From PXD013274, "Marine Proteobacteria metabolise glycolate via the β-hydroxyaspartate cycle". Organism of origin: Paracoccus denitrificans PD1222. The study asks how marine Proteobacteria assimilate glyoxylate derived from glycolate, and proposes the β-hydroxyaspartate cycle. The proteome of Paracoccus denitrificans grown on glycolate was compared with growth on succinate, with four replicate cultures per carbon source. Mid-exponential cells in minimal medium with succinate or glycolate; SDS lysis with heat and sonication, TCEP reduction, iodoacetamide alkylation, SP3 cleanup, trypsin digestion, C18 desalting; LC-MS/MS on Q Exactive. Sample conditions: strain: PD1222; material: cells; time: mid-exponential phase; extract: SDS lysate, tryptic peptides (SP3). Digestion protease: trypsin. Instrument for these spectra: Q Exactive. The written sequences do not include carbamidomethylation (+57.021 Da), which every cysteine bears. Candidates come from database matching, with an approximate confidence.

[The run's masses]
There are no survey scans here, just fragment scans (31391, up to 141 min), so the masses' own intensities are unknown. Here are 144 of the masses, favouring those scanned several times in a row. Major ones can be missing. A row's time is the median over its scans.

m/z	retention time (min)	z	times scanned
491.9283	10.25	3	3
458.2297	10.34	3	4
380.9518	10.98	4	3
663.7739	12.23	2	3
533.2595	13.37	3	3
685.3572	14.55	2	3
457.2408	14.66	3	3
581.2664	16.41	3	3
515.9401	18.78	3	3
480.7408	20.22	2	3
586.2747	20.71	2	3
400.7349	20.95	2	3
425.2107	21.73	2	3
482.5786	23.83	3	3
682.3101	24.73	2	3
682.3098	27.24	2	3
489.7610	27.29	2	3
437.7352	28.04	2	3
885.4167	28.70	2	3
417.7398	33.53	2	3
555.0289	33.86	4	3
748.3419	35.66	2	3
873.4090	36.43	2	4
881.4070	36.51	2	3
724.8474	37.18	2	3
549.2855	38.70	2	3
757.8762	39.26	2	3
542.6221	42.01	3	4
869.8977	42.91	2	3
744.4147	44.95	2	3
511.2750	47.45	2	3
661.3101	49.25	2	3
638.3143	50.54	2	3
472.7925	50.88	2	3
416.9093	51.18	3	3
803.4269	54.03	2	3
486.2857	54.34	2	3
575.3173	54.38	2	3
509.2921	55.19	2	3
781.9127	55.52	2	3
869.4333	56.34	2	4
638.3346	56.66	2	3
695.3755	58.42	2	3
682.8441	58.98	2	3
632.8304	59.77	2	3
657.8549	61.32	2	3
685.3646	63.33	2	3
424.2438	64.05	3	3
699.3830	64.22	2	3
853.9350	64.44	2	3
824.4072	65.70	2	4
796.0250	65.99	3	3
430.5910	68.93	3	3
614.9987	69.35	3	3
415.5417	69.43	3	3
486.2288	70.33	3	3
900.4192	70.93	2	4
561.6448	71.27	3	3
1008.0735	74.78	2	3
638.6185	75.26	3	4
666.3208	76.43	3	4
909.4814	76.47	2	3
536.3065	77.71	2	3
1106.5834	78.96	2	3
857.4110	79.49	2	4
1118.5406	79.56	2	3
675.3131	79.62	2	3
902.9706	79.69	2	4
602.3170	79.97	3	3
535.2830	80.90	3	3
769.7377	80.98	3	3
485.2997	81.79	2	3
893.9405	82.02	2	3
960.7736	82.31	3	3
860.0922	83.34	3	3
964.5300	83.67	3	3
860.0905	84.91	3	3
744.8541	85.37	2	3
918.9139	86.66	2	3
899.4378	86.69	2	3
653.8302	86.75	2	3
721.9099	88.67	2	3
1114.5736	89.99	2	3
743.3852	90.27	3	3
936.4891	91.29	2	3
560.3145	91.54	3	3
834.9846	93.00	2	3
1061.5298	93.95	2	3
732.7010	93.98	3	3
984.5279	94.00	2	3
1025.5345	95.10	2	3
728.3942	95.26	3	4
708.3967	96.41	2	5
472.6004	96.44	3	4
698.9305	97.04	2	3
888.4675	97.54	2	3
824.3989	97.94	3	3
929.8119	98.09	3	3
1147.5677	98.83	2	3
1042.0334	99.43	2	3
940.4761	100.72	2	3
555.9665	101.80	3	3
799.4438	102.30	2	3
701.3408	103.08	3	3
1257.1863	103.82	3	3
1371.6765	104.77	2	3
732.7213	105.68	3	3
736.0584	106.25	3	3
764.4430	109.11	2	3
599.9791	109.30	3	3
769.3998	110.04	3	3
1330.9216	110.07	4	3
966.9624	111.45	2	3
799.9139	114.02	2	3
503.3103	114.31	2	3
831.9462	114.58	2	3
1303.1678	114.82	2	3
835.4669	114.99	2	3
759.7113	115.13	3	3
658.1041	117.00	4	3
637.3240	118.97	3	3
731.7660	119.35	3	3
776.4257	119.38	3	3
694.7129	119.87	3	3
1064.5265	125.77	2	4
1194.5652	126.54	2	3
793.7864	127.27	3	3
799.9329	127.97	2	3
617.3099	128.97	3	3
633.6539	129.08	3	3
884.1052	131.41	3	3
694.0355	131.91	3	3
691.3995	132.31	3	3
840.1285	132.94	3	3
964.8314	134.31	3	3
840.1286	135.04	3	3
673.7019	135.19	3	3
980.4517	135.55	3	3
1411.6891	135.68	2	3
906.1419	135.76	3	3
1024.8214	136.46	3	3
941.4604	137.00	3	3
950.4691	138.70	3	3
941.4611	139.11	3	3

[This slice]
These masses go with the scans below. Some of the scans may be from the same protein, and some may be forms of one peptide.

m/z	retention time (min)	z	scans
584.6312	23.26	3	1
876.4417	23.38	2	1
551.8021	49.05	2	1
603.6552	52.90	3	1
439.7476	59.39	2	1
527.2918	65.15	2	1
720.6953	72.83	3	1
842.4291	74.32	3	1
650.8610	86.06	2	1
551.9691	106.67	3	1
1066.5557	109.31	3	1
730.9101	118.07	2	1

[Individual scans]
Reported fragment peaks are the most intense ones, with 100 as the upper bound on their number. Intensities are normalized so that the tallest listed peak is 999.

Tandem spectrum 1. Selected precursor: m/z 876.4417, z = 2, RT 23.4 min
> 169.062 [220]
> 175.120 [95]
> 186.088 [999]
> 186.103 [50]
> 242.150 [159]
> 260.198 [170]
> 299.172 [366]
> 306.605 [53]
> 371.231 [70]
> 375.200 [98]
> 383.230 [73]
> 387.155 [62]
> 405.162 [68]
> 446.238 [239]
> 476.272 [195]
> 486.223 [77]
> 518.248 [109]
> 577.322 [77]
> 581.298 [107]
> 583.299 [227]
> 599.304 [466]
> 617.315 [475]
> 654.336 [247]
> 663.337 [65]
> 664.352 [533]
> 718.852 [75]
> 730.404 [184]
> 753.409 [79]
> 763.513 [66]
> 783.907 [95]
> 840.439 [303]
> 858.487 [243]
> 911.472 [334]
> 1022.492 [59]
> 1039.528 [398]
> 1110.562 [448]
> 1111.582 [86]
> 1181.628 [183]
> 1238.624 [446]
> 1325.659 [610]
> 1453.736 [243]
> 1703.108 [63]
Candidate: GQIQSGAAQASVAHAAER - very strong, 99%
From: Glutathione S-transferase, C-terminal domain (Pden_1834, A1B337)
Ions assigned: 186.088 = b2 | 1325.659 = y14 | 1110.562 = y11 | 1238.624 = y13 | 1039.528 = y10 | 299.172 = b3 | 911.472 = y9 | 840.439 = y8 | 654.336 = y6 | 1453.736 = y15 | 446.238 = y4 | 583.299 = y5 | 169.062 = b2-NH3 | 242.150 = int. QI | 375.200 = y3 | 175.120 = y1 | 783.907 = y16++ | 753.409 = y7 | 718.852 = y15-NH3++ | 663.337 = y14++ | 1022.492 = y10-NH3

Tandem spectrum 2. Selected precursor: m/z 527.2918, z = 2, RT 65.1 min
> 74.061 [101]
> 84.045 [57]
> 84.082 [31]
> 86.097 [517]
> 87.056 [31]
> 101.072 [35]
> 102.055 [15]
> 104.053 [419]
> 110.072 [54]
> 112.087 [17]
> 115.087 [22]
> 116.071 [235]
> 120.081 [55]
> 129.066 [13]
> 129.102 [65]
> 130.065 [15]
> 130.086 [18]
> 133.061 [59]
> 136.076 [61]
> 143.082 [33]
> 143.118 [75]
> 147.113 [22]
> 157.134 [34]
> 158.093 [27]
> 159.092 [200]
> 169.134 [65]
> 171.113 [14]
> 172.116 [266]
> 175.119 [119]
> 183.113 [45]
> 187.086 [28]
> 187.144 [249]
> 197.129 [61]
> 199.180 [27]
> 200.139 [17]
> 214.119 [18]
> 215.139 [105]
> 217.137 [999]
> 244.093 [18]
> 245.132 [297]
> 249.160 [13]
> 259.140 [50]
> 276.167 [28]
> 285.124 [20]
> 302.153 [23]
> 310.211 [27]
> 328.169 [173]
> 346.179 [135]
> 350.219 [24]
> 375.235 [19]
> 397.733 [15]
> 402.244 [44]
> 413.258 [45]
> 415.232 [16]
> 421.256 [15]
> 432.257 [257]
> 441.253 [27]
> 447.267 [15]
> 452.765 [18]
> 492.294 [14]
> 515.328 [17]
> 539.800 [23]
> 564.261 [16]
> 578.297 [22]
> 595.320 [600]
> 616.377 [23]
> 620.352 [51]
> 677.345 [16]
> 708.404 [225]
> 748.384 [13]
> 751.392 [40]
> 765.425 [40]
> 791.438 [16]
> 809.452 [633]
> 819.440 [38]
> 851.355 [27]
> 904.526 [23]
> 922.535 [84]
Candidate: MLTIYGVTR - very strong, 99%
From: Glutathione S-transferase, C-terminal domain (Pden_1834, A1B337)
Ions assigned: 217.137 = a2 | 809.452 = y7 | 595.320 = y5 | 86.097 = imm L/I | 104.053 = imm M | 245.132 = b2 | 432.257 = y4 | 187.144 = int. LT-CO | 708.404 = y6 | 328.169 = b3-H2O | 346.179 = b3 | 175.119 = y1 | 215.139 = int. LT | 74.061 = imm T | 922.535 = y8 | 197.129 = int. LT-H2O | 136.076 = imm Y | 259.140 = y2-NH3 | 276.167 = y2 | 158.093 = y1-NH3 | 441.253 = b4-H2O | 904.526 = y8-H2O | 578.297 = y5-NH3 | 375.235 = y3 | 452.765 = y8-H2O++ | 112.087 = imm R-NH3 | 415.232 = y4-NH3 | 791.438 = y7-H2O

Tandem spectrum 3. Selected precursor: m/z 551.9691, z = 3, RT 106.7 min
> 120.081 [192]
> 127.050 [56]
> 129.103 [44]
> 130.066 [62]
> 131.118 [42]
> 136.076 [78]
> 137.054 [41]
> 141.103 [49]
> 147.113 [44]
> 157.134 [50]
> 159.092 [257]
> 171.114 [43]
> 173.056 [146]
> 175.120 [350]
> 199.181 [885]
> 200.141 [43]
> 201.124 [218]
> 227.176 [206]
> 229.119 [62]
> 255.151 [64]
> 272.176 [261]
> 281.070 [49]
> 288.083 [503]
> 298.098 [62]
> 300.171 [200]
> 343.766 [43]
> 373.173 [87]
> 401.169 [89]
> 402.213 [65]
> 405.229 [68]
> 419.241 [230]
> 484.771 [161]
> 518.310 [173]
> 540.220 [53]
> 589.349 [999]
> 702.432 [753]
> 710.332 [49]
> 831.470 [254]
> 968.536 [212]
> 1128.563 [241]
Candidate: IIWLCHELGLPFR - very strong, 99%
From: Glutathione S-transferase, C-terminal domain (Pden_1834, A1B337)
Ions assigned: 589.349 = y5 | 199.181 = a2 | 702.432 = y6 | 175.120 = y1 | 272.176 = int. IW-CO | 159.092 = imm W | 831.470 = y7 | 1128.563 = y9 | 419.241 = y3 | 968.536 = y8 | 227.176 = b2 | 300.171 = int. IW | 120.081 = imm F | 484.771 = y8++ | 402.213 = y3-NH3 | 298.098 = int. CH | 171.114 = int. LG

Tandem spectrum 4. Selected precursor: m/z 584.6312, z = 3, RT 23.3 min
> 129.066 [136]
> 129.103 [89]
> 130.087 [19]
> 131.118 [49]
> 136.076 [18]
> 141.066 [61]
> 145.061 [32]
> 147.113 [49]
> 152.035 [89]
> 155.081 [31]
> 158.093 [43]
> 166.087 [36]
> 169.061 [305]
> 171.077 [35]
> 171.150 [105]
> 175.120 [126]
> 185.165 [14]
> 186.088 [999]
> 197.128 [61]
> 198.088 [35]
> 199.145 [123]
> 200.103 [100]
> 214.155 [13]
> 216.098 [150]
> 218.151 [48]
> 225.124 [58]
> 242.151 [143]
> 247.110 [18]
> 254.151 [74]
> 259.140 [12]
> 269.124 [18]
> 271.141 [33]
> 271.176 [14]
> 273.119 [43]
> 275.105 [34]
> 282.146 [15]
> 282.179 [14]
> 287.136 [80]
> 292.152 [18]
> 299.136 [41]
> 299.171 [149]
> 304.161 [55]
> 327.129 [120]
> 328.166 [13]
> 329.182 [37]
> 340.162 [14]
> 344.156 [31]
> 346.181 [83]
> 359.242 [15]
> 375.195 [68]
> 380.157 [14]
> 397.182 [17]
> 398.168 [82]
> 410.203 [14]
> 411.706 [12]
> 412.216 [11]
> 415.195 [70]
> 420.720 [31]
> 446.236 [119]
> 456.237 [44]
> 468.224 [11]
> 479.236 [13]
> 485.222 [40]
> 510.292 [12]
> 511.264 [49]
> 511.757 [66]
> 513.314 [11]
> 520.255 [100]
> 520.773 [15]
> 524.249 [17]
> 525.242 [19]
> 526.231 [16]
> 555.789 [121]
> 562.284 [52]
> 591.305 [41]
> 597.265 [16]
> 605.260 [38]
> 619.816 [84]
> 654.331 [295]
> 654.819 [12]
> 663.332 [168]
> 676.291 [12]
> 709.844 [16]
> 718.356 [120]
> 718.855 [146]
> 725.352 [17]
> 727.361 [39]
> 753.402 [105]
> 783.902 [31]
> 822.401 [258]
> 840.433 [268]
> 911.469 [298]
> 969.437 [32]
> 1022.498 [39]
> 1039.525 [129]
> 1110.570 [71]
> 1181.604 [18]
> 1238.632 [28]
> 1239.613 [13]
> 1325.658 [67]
Same neutral mass as scan 1, in a different charge state and at about the same time. Recurring here: scan 1's y8, y9, y10, y11, y13, y14, y14++ and y16++.
Candidate: GQIQSGAAQASVAHAAER - very strong, 99%
From: Glutathione S-transferase, C-terminal domain (Pden_1834, A1B337)
Ions assigned: 186.088 = b2 | 169.061 = b2-NH3 | 911.469 = y9 | 654.331 = y6 | 840.433 = y8 | 663.332 = y14++ | 216.098 = int. QS | 299.171 = b3 | 718.855 = y15-NH3++ | 242.151 = int. QI | 129.066 = int. GA | 1039.525 = y10 | 175.120 = y1 | 555.789 = y11++ | 718.356 = y15-H2O++ | 446.236 = y4 | 753.402 = y7 | 200.103 = int. AQ | 619.816 = y13++ | 287.136 = y2-NH3 | 1110.570 = y11 | 375.195 = y3 | 1325.658 = y14 | 511.757 = y10-NH3++ | 304.161 = y2 | 511.264 = y10-H2O++ | 456.237 = y9++ | 273.119 = int. QSG | 158.093 = a2 | 591.305 = y12++ | 727.361 = y15++ | 1022.498 = y10-NH3 | 329.182 = int. IQS | 198.088 = int. QS-H2O | 271.141 = int. AAQ | 145.061 = int. SG | 420.720 = y8++ | 344.156 = int. QSGA | 783.902 = y16++ | 1238.632 = y13 | 292.152 = y5++ | 1181.604 = y12 | 282.146 = b3-NH3 | 271.176 = a3 | 410.203 = b4-NH3 | 214.155 = int. QI-CO | 654.819 = y14-NH3++

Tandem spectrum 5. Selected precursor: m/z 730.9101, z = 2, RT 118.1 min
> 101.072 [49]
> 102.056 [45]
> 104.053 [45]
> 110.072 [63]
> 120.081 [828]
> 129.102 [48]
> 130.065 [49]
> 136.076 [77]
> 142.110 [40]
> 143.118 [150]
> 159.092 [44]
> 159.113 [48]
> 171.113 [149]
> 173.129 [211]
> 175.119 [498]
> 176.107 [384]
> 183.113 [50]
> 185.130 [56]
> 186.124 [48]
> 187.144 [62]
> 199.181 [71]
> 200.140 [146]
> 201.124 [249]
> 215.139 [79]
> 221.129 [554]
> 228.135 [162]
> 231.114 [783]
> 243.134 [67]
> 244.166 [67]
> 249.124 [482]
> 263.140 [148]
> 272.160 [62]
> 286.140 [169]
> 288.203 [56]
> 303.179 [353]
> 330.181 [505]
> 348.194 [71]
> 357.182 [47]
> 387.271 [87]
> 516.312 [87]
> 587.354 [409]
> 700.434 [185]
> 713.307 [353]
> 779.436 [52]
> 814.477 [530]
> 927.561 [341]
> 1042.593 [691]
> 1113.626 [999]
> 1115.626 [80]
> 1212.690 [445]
Candidate: FTVADLNLAEVLR - very strong, 99%
From: Glutathione S-transferase, C-terminal domain (Pden_1834, A1B337)
Ions assigned: 1113.626 = y10 | 120.081 = imm F | 231.114 = b2-H2O | 1042.593 = y9 | 221.129 = a2 | 814.477 = y7 | 330.181 = b3-H2O | 175.119 = y1 | 249.124 = b2 | 1212.690 = y11 | 587.354 = y5 | 927.561 = y8 | 201.124 = int. TV | 173.129 = int. TV-CO | 700.434 = y6 | 286.140 = int. VAD | 228.135 = int. LN | 143.118 = int. VA-CO | 171.113 = int. VA | 200.140 = int. LN-CO | 387.271 = y3 | 516.312 = y4 | 348.194 = b3 | 272.160 = int. TVA | 185.130 = int. LA | 288.203 = y2 | 183.113 = int. TV-H2O | 102.056 = imm E

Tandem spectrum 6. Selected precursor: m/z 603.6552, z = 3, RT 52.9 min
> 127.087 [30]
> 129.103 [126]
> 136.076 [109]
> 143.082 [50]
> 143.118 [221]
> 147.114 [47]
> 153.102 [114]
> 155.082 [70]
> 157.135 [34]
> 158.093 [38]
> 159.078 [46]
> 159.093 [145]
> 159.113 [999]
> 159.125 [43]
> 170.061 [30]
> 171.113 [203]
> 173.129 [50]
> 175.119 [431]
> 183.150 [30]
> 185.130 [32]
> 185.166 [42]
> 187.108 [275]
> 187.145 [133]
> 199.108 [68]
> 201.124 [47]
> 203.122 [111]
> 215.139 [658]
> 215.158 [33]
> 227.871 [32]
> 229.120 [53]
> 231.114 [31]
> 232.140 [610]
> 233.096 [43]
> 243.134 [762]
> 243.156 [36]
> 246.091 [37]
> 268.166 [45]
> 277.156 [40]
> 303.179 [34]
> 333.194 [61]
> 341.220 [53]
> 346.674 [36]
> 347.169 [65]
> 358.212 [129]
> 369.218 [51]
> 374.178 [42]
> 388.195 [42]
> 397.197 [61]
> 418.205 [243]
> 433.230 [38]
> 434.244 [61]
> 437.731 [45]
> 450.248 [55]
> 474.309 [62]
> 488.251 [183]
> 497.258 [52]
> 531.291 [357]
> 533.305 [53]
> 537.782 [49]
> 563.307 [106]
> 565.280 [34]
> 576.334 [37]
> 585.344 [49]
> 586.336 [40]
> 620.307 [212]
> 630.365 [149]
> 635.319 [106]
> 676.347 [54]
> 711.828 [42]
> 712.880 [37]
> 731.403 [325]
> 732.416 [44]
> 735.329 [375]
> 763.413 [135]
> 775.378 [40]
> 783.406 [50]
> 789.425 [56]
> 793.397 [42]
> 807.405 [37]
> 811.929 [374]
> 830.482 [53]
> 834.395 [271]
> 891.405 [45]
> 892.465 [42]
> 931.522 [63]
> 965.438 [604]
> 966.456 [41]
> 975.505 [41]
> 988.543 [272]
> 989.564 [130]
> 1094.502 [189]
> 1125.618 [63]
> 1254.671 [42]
Candidate: SVPTGIEHGTVTVIADGR - very strong, 99%
From: Polynucleotide adenylyltransferase region (Pden_2575, A1B568)
Ions assigned: 159.113 = a2 | 232.140 = y2 | 175.119 = y1 | 811.929 = y16++ | 531.291 = y5 | 731.403 = y7 | 187.108 = b2 | 988.543 = y10 | 418.205 = y4 | 630.365 = y6 | 763.413 = y15++ | 635.319 = int. PTGIEH | 563.307 = y11++ | 347.169 = y3 | 1125.618 = y11 | 931.522 = y9 | 830.482 = y8 | 158.093 = y1-NH3 | 712.880 = y14++

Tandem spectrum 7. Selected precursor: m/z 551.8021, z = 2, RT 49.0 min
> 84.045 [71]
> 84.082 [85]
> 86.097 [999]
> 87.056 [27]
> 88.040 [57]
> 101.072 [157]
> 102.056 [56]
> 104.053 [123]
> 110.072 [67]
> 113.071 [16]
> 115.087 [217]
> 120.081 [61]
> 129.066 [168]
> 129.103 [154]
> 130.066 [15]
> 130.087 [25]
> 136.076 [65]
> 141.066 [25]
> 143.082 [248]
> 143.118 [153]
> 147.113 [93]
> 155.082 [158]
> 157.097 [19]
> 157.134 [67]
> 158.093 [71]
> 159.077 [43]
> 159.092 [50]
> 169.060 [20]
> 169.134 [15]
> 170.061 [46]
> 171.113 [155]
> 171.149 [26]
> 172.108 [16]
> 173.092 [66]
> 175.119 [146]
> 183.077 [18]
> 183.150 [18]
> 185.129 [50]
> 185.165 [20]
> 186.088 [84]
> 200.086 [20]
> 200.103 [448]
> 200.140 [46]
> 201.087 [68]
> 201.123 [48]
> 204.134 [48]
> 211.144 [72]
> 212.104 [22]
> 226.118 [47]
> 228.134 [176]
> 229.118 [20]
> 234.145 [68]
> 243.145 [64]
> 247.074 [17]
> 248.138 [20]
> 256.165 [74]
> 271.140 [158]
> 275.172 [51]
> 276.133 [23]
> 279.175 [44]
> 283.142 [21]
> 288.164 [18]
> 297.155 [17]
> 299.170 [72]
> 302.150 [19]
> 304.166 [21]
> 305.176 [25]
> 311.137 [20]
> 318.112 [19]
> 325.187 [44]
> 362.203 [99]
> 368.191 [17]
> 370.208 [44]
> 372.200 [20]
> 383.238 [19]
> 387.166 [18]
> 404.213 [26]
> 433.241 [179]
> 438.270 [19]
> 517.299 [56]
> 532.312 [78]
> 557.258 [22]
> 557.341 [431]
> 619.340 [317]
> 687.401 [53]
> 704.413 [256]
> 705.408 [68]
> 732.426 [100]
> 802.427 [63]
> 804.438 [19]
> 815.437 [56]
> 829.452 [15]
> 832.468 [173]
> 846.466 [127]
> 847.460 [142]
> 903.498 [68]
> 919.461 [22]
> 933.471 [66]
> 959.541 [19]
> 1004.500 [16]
Candidate: GAAAQFPLTAR - very strong, 99%
From: Polynucleotide adenylyltransferase region (Pden_2575, A1B568)
Ions assigned: 86.097 = imm L/I | 200.103 = b3 | 557.341 = y5 | 704.413 = y6 | 832.468 = y7 | 129.066 = b2 | 271.140 = b4 | 101.072 = a2 | 175.119 = y1 | 158.093 = y1-NH3 | 84.045 = imm Q-NH3 | 903.498 = y8 | 243.145 = a4 | 120.081 = imm F | 815.437 = y7-NH3 | 279.175 = y5++ | 172.108 = a3
Another precursor seems to contribute: AALNLSVAGASK, charge 2, m/z 551.32; its peaks: 143.082 = b2 | 147.113 = y1 | 234.145 = y2 | 256.165 = b3 | 362.203 = y4 | 370.208 = b4 | 433.241 = y5 | 532.312 = y6 | 619.340 = y7 | 732.426 = y8 | 846.466 = y9

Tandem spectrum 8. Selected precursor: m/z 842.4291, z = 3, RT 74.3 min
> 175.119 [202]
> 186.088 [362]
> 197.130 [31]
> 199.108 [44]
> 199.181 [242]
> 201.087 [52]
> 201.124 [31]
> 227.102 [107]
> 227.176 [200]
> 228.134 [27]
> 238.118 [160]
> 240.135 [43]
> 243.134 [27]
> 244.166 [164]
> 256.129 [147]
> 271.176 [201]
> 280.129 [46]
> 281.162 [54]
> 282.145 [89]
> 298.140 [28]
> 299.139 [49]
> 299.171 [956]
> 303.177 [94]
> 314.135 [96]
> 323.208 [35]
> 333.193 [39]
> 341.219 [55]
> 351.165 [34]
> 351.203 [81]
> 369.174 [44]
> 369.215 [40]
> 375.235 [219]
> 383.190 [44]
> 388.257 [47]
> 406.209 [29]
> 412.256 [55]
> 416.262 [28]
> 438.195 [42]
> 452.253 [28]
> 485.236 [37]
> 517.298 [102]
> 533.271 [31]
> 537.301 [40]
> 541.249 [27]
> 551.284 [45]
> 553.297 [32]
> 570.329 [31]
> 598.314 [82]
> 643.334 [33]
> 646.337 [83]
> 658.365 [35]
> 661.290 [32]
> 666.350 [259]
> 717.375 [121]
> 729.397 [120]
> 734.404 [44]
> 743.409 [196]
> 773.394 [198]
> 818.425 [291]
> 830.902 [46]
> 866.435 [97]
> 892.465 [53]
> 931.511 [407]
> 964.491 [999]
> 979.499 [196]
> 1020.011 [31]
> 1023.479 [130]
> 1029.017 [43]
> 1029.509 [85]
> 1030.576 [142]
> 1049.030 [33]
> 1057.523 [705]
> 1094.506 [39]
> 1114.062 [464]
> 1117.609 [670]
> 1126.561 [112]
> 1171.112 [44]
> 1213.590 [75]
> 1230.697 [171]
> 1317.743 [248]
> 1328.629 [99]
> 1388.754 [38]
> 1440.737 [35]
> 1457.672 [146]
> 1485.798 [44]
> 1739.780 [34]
Candidate: NALLGEPVADVDISTSARPEDTVR - very strong, 99%
From: Polynucleotide adenylyltransferase region (Pden_2575, A1B568)
Ions assigned: 964.491 = y18++ | 299.171 = b3 | 1057.523 = y20++ | 1114.062 = y21++ | 186.088 = b2 | 666.350 = y12++ | 199.181 = int. LL-CO | 375.235 = y3 | 175.119 = y1 | 271.176 = a3 | 227.176 = int. LL | 773.394 = y14++ | 1126.561 = b22++ | 227.102 = int. EP | 866.435 = y16++ | 282.145 = b3-NH3 | 1029.509 = y19++ isotope | 598.314 = b6 | 412.256 = b4 | 281.162 = b3-H2O | 830.902 = y15++ | 199.108 = int. EP-CO | 383.190 = int. GEPV | 1029.017 = y19++ | 1020.011 = y19-H2O++ | 197.130 = int. PV | 201.124 = int. IS | 452.253 = b5-NH3

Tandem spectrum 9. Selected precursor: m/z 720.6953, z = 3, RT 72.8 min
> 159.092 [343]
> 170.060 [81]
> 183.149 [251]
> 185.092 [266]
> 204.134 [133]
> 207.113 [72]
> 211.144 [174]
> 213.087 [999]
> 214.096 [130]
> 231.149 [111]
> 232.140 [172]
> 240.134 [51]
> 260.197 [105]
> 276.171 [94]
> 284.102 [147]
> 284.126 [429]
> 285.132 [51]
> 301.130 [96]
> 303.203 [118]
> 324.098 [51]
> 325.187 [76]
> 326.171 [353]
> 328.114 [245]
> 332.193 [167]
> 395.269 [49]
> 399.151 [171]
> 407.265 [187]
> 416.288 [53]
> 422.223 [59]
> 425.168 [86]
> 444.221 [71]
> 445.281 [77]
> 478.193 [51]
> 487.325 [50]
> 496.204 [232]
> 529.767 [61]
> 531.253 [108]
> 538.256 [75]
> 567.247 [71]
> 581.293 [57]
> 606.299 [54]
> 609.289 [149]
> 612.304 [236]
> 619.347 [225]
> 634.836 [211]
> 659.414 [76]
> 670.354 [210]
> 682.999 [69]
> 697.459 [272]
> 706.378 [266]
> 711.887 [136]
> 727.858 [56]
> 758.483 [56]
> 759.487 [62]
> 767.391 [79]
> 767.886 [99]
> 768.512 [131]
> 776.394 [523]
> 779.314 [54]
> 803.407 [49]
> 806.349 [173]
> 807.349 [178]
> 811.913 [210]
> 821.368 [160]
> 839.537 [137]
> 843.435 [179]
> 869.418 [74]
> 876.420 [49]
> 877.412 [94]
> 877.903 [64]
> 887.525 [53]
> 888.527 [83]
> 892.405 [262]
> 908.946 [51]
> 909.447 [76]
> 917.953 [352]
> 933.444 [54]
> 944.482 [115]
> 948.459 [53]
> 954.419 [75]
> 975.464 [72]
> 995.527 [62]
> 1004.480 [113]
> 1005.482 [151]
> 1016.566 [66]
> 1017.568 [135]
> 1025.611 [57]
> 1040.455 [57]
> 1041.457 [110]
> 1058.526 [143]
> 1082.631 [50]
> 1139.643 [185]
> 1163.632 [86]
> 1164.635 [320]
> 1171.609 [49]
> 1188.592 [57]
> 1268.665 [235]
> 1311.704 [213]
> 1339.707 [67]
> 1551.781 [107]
Candidate: LPDPDAPDAPLNTHSPDFLK - very strong, 99%
From: Glutathione S-transferase, C-terminal domain (Pden_1834, A1B337)
Ions assigned: 776.394 = y14++ | 284.126 = int. PDA | 326.171 = b3 | 917.953 = y17++ | 706.378 = y6 | 892.405 = b9 | 183.149 = a2 | 328.114 = int. DPD | 612.304 = y17+++ | 1268.665 = y11 | 496.204 = int. PDPDA | 619.347 = y5 | 634.836 = y11++ | 811.913 = y15++ | 670.354 = y12++ | 407.265 = y3 | 843.435 = y7 | 211.144 = b2 | 399.151 = int. DPDA | 821.368 = b8 | 609.289 = b6 | 1058.526 = y9 | 204.134 = y3++ | 944.482 = y8 | 1551.781 = y14 | 260.197 = y2 | 767.886 = y14-NH3++ | 877.412 = b17++ | 425.168 = int. PDPD | 767.391 = y14-H2O++ | 909.447 = y17-NH3++ | 325.187 = int. PLN | 538.256 = b5 | 869.418 = y16++ | 975.464 = y18++ | 682.999 = y19+++ | 1339.707 = y12 | 529.767 = y9++ | 422.223 = y7++ | 581.293 = a6 | 908.946 = y17-H2O++ | 1171.609 = y10 | 803.407 = y15-NH3++
Another precursor seems to contribute: WNGGGEAAPLALVGK, charge 2, m/z 720.38; its peaks: 301.130 = b2 | 303.203 = y3 | 416.288 = y4 | 487.325 = y5 | 697.459 = y7 | 839.537 = y9 | 1139.643 = y13

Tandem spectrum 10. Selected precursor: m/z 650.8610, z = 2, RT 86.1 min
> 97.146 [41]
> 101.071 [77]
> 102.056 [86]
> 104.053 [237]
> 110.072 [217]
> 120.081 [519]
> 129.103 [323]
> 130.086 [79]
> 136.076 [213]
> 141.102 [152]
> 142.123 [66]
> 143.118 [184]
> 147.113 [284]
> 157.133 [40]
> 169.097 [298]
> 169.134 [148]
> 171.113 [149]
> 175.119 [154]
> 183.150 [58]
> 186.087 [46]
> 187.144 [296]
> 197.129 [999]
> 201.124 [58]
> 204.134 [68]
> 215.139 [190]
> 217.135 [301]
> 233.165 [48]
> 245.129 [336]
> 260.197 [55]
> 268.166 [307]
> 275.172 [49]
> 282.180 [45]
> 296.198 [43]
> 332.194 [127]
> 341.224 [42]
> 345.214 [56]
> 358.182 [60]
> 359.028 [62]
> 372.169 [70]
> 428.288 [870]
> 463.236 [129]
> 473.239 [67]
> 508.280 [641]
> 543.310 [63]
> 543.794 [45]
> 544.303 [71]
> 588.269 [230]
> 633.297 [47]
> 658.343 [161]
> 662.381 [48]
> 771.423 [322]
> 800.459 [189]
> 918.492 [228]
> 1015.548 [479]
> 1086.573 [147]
Candidate: LTAPFLDDPALK - very strong, 99%
From: Polynucleotide adenylyltransferase region (Pden_2575, A1B568)
Ions assigned: 197.129 = b2-H2O | 428.288 = y4 | 508.280 = y9++ | 120.081 = imm F | 1015.548 = y9 | 245.129 = int. PF | 129.103 = y1-H2O | 771.423 = y7 | 268.166 = b3-H2O | 217.135 = int. PF-CO | 169.097 = int. AP | 187.144 = a2 | 147.113 = y1 | 588.269 = int. PFLDD | 918.492 = y8 | 215.139 = b2 | 658.343 = y6 | 141.102 = int. AP-CO | 1086.573 = y10 | 130.086 = y1-NH3 | 473.239 = int. PFLD | 543.310 = y5 | 260.197 = y2 | 282.180 = int. PAL | 543.794 = y10++

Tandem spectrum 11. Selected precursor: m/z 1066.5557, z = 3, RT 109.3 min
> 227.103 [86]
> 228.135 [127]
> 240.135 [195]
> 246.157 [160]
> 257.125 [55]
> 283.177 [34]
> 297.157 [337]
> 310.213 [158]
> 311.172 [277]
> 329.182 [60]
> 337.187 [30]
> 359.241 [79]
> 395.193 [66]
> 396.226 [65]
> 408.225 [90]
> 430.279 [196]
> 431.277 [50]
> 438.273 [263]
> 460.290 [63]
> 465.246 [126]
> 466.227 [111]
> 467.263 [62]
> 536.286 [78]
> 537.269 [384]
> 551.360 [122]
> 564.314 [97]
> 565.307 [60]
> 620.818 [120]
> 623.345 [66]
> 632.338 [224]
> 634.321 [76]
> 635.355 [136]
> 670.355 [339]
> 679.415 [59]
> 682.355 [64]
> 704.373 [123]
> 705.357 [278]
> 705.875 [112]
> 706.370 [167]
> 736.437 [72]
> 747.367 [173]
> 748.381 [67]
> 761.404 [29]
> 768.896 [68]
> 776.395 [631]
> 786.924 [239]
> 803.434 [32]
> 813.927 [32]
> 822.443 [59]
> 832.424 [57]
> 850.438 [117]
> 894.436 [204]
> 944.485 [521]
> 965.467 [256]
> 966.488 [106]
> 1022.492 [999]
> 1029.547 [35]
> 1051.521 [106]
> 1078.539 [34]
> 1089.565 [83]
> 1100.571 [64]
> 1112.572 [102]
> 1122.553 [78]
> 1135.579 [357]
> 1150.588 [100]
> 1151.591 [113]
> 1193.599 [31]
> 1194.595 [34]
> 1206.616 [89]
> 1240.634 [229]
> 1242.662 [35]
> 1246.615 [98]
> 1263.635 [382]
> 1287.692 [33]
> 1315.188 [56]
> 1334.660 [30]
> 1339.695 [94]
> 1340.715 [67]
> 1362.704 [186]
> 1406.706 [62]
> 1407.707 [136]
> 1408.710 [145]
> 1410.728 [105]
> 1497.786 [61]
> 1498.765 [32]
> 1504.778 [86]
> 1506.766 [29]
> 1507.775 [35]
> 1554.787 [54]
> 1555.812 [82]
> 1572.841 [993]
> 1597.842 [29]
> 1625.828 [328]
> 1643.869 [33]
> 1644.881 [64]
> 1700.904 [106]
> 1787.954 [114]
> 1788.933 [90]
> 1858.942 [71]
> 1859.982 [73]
Candidate: PAAAPEPAAPAPAQVASGAPLVQIGAFDSDALAR - strong, 90%
Ions assigned: 1022.492 = y10 | 1572.841 = y15 | 776.395 = b9 | 944.485 = b11 | 537.269 = b6 | 1263.635 = y12 | 1135.579 = y11 | 297.157 = int. PAQ | 1625.828 = b19 | 705.357 = b8 | 311.172 = b4 | 438.273 = int. PLVQ | 965.467 = y9 | 786.924 = y15++ | 1240.634 = b14 | 632.338 = y6 | 894.436 = y8 | 430.279 = y4 | 240.135 = b3 | 1362.704 = y13 | 747.367 = y7 | 246.157 = y2 | 310.213 = int. PLV | 228.135 = int. QV | 465.246 = int. PAPAQ | 551.360 = int. PLVQI | 1787.954 = y18 | 1700.904 = y17 | 1410.728 = b16 | 1112.572 = b13 | 1246.615 = y12-NH3 | 564.314 = int. PAPAQV | 1339.695 = b15 | 408.225 = b5 | 227.103 = int. PE | 1555.812 = y15-NH3 | 359.241 = y3 | 634.321 = b7 | 395.193 = int. APEP | 396.226 = int. PAQV | 1644.881 = y16 isotope | 467.263 = int. PAQVA | 1497.786 = b17 | 822.443 = y16++ | 1554.787 = b18 | 283.177 = a4 | 1643.869 = y16 | 813.927 = y16-NH3++ | 337.187 = int. PAAP | 1597.842 = a19 | 1506.766 = y32-NH3++

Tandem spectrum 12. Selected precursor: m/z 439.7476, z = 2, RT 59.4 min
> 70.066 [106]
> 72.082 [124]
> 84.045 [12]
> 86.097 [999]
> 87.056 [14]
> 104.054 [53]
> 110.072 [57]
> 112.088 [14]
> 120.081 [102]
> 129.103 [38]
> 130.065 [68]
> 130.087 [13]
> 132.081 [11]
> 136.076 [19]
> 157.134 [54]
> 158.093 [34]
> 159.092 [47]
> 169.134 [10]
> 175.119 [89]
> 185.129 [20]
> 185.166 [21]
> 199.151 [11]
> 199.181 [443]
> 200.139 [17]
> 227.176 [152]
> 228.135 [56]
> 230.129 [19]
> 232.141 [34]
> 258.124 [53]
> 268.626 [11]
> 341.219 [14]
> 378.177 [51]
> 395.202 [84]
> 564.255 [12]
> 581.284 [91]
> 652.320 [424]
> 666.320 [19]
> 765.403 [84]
Candidate: LLAWYGR - very strong, 99%
From: Polynucleotide adenylyltransferase region (Pden_2575, A1B568)
Ions assigned: 86.097 = imm L/I | 199.181 = a2 | 652.320 = y5 | 227.176 = b2 | 581.284 = y4 | 175.119 = y1 | 395.202 = y3 | 765.403 = y6 | 157.134 = int. LA-CO | 258.124 = int. AW | 378.177 = y3-NH3 | 159.092 = imm W | 232.141 = y2 | 158.093 = y1-NH3 | 185.129 = int. LA | 136.076 = imm Y | 230.129 = int. AW-CO | 112.088 = imm R-NH3 | 564.255 = y4-NH3

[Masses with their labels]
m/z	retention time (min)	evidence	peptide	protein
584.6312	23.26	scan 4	GQIQSGAAQASVAHAAER	Glutathione S-transferase, C-terminal domain (A1B337)
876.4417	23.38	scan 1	GQIQSGAAQASVAHAAER	Glutathione S-transferase, C-terminal domain (A1B337)
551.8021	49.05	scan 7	GAAAQFPLTAR	Polynucleotide adenylyltransferase region (A1B568)
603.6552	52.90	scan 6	SVPTGIEHGTVTVIADGR	Polynucleotide adenylyltransferase region (A1B568)
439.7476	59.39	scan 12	LLAWYGR	Polynucleotide adenylyltransferase region (A1B568)
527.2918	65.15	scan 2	MLTIYGVTR	Glutathione S-transferase, C-terminal domain (A1B337)
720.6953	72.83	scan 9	LPDPDAPDAPLNTHSPDFLK	Glutathione S-transferase, C-terminal domain (A1B337)
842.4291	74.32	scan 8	NALLGEPVADVDISTSARPEDTVR	Polynucleotide adenylyltransferase region (A1B568)
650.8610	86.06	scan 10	LTAPFLDDPALK	Polynucleotide adenylyltransferase region (A1B568)
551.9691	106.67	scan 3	IIWLCHELGLPFR	Glutathione S-transferase, C-terminal domain (A1B337)
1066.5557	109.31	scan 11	PAAAPEPAAPAPAQVASGAPLVQIGAFDSDALAR	-
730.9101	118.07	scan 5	FTVADLNLAEVLR	Glutathione S-transferase, C-terminal domain (A1B337)

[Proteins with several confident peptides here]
- Scans 1, 2, 3, 4, 5 and 9: 5 peptides of Glutathione S-transferase, C-terminal domain (Pden_1834, A1B337). These scans cover residues 1-9, 15-27, 37-56, 127-144 and 167-179 of its 219 residues.
- Scans 6, 7, 8, 10 and 12: 5 peptides of Polynucleotide adenylyltransferase region (Pden_2575, A1B568). These scans cover residues 4-15, 37-60, 69-86, 172-178 and 333-343 of its 388 residues.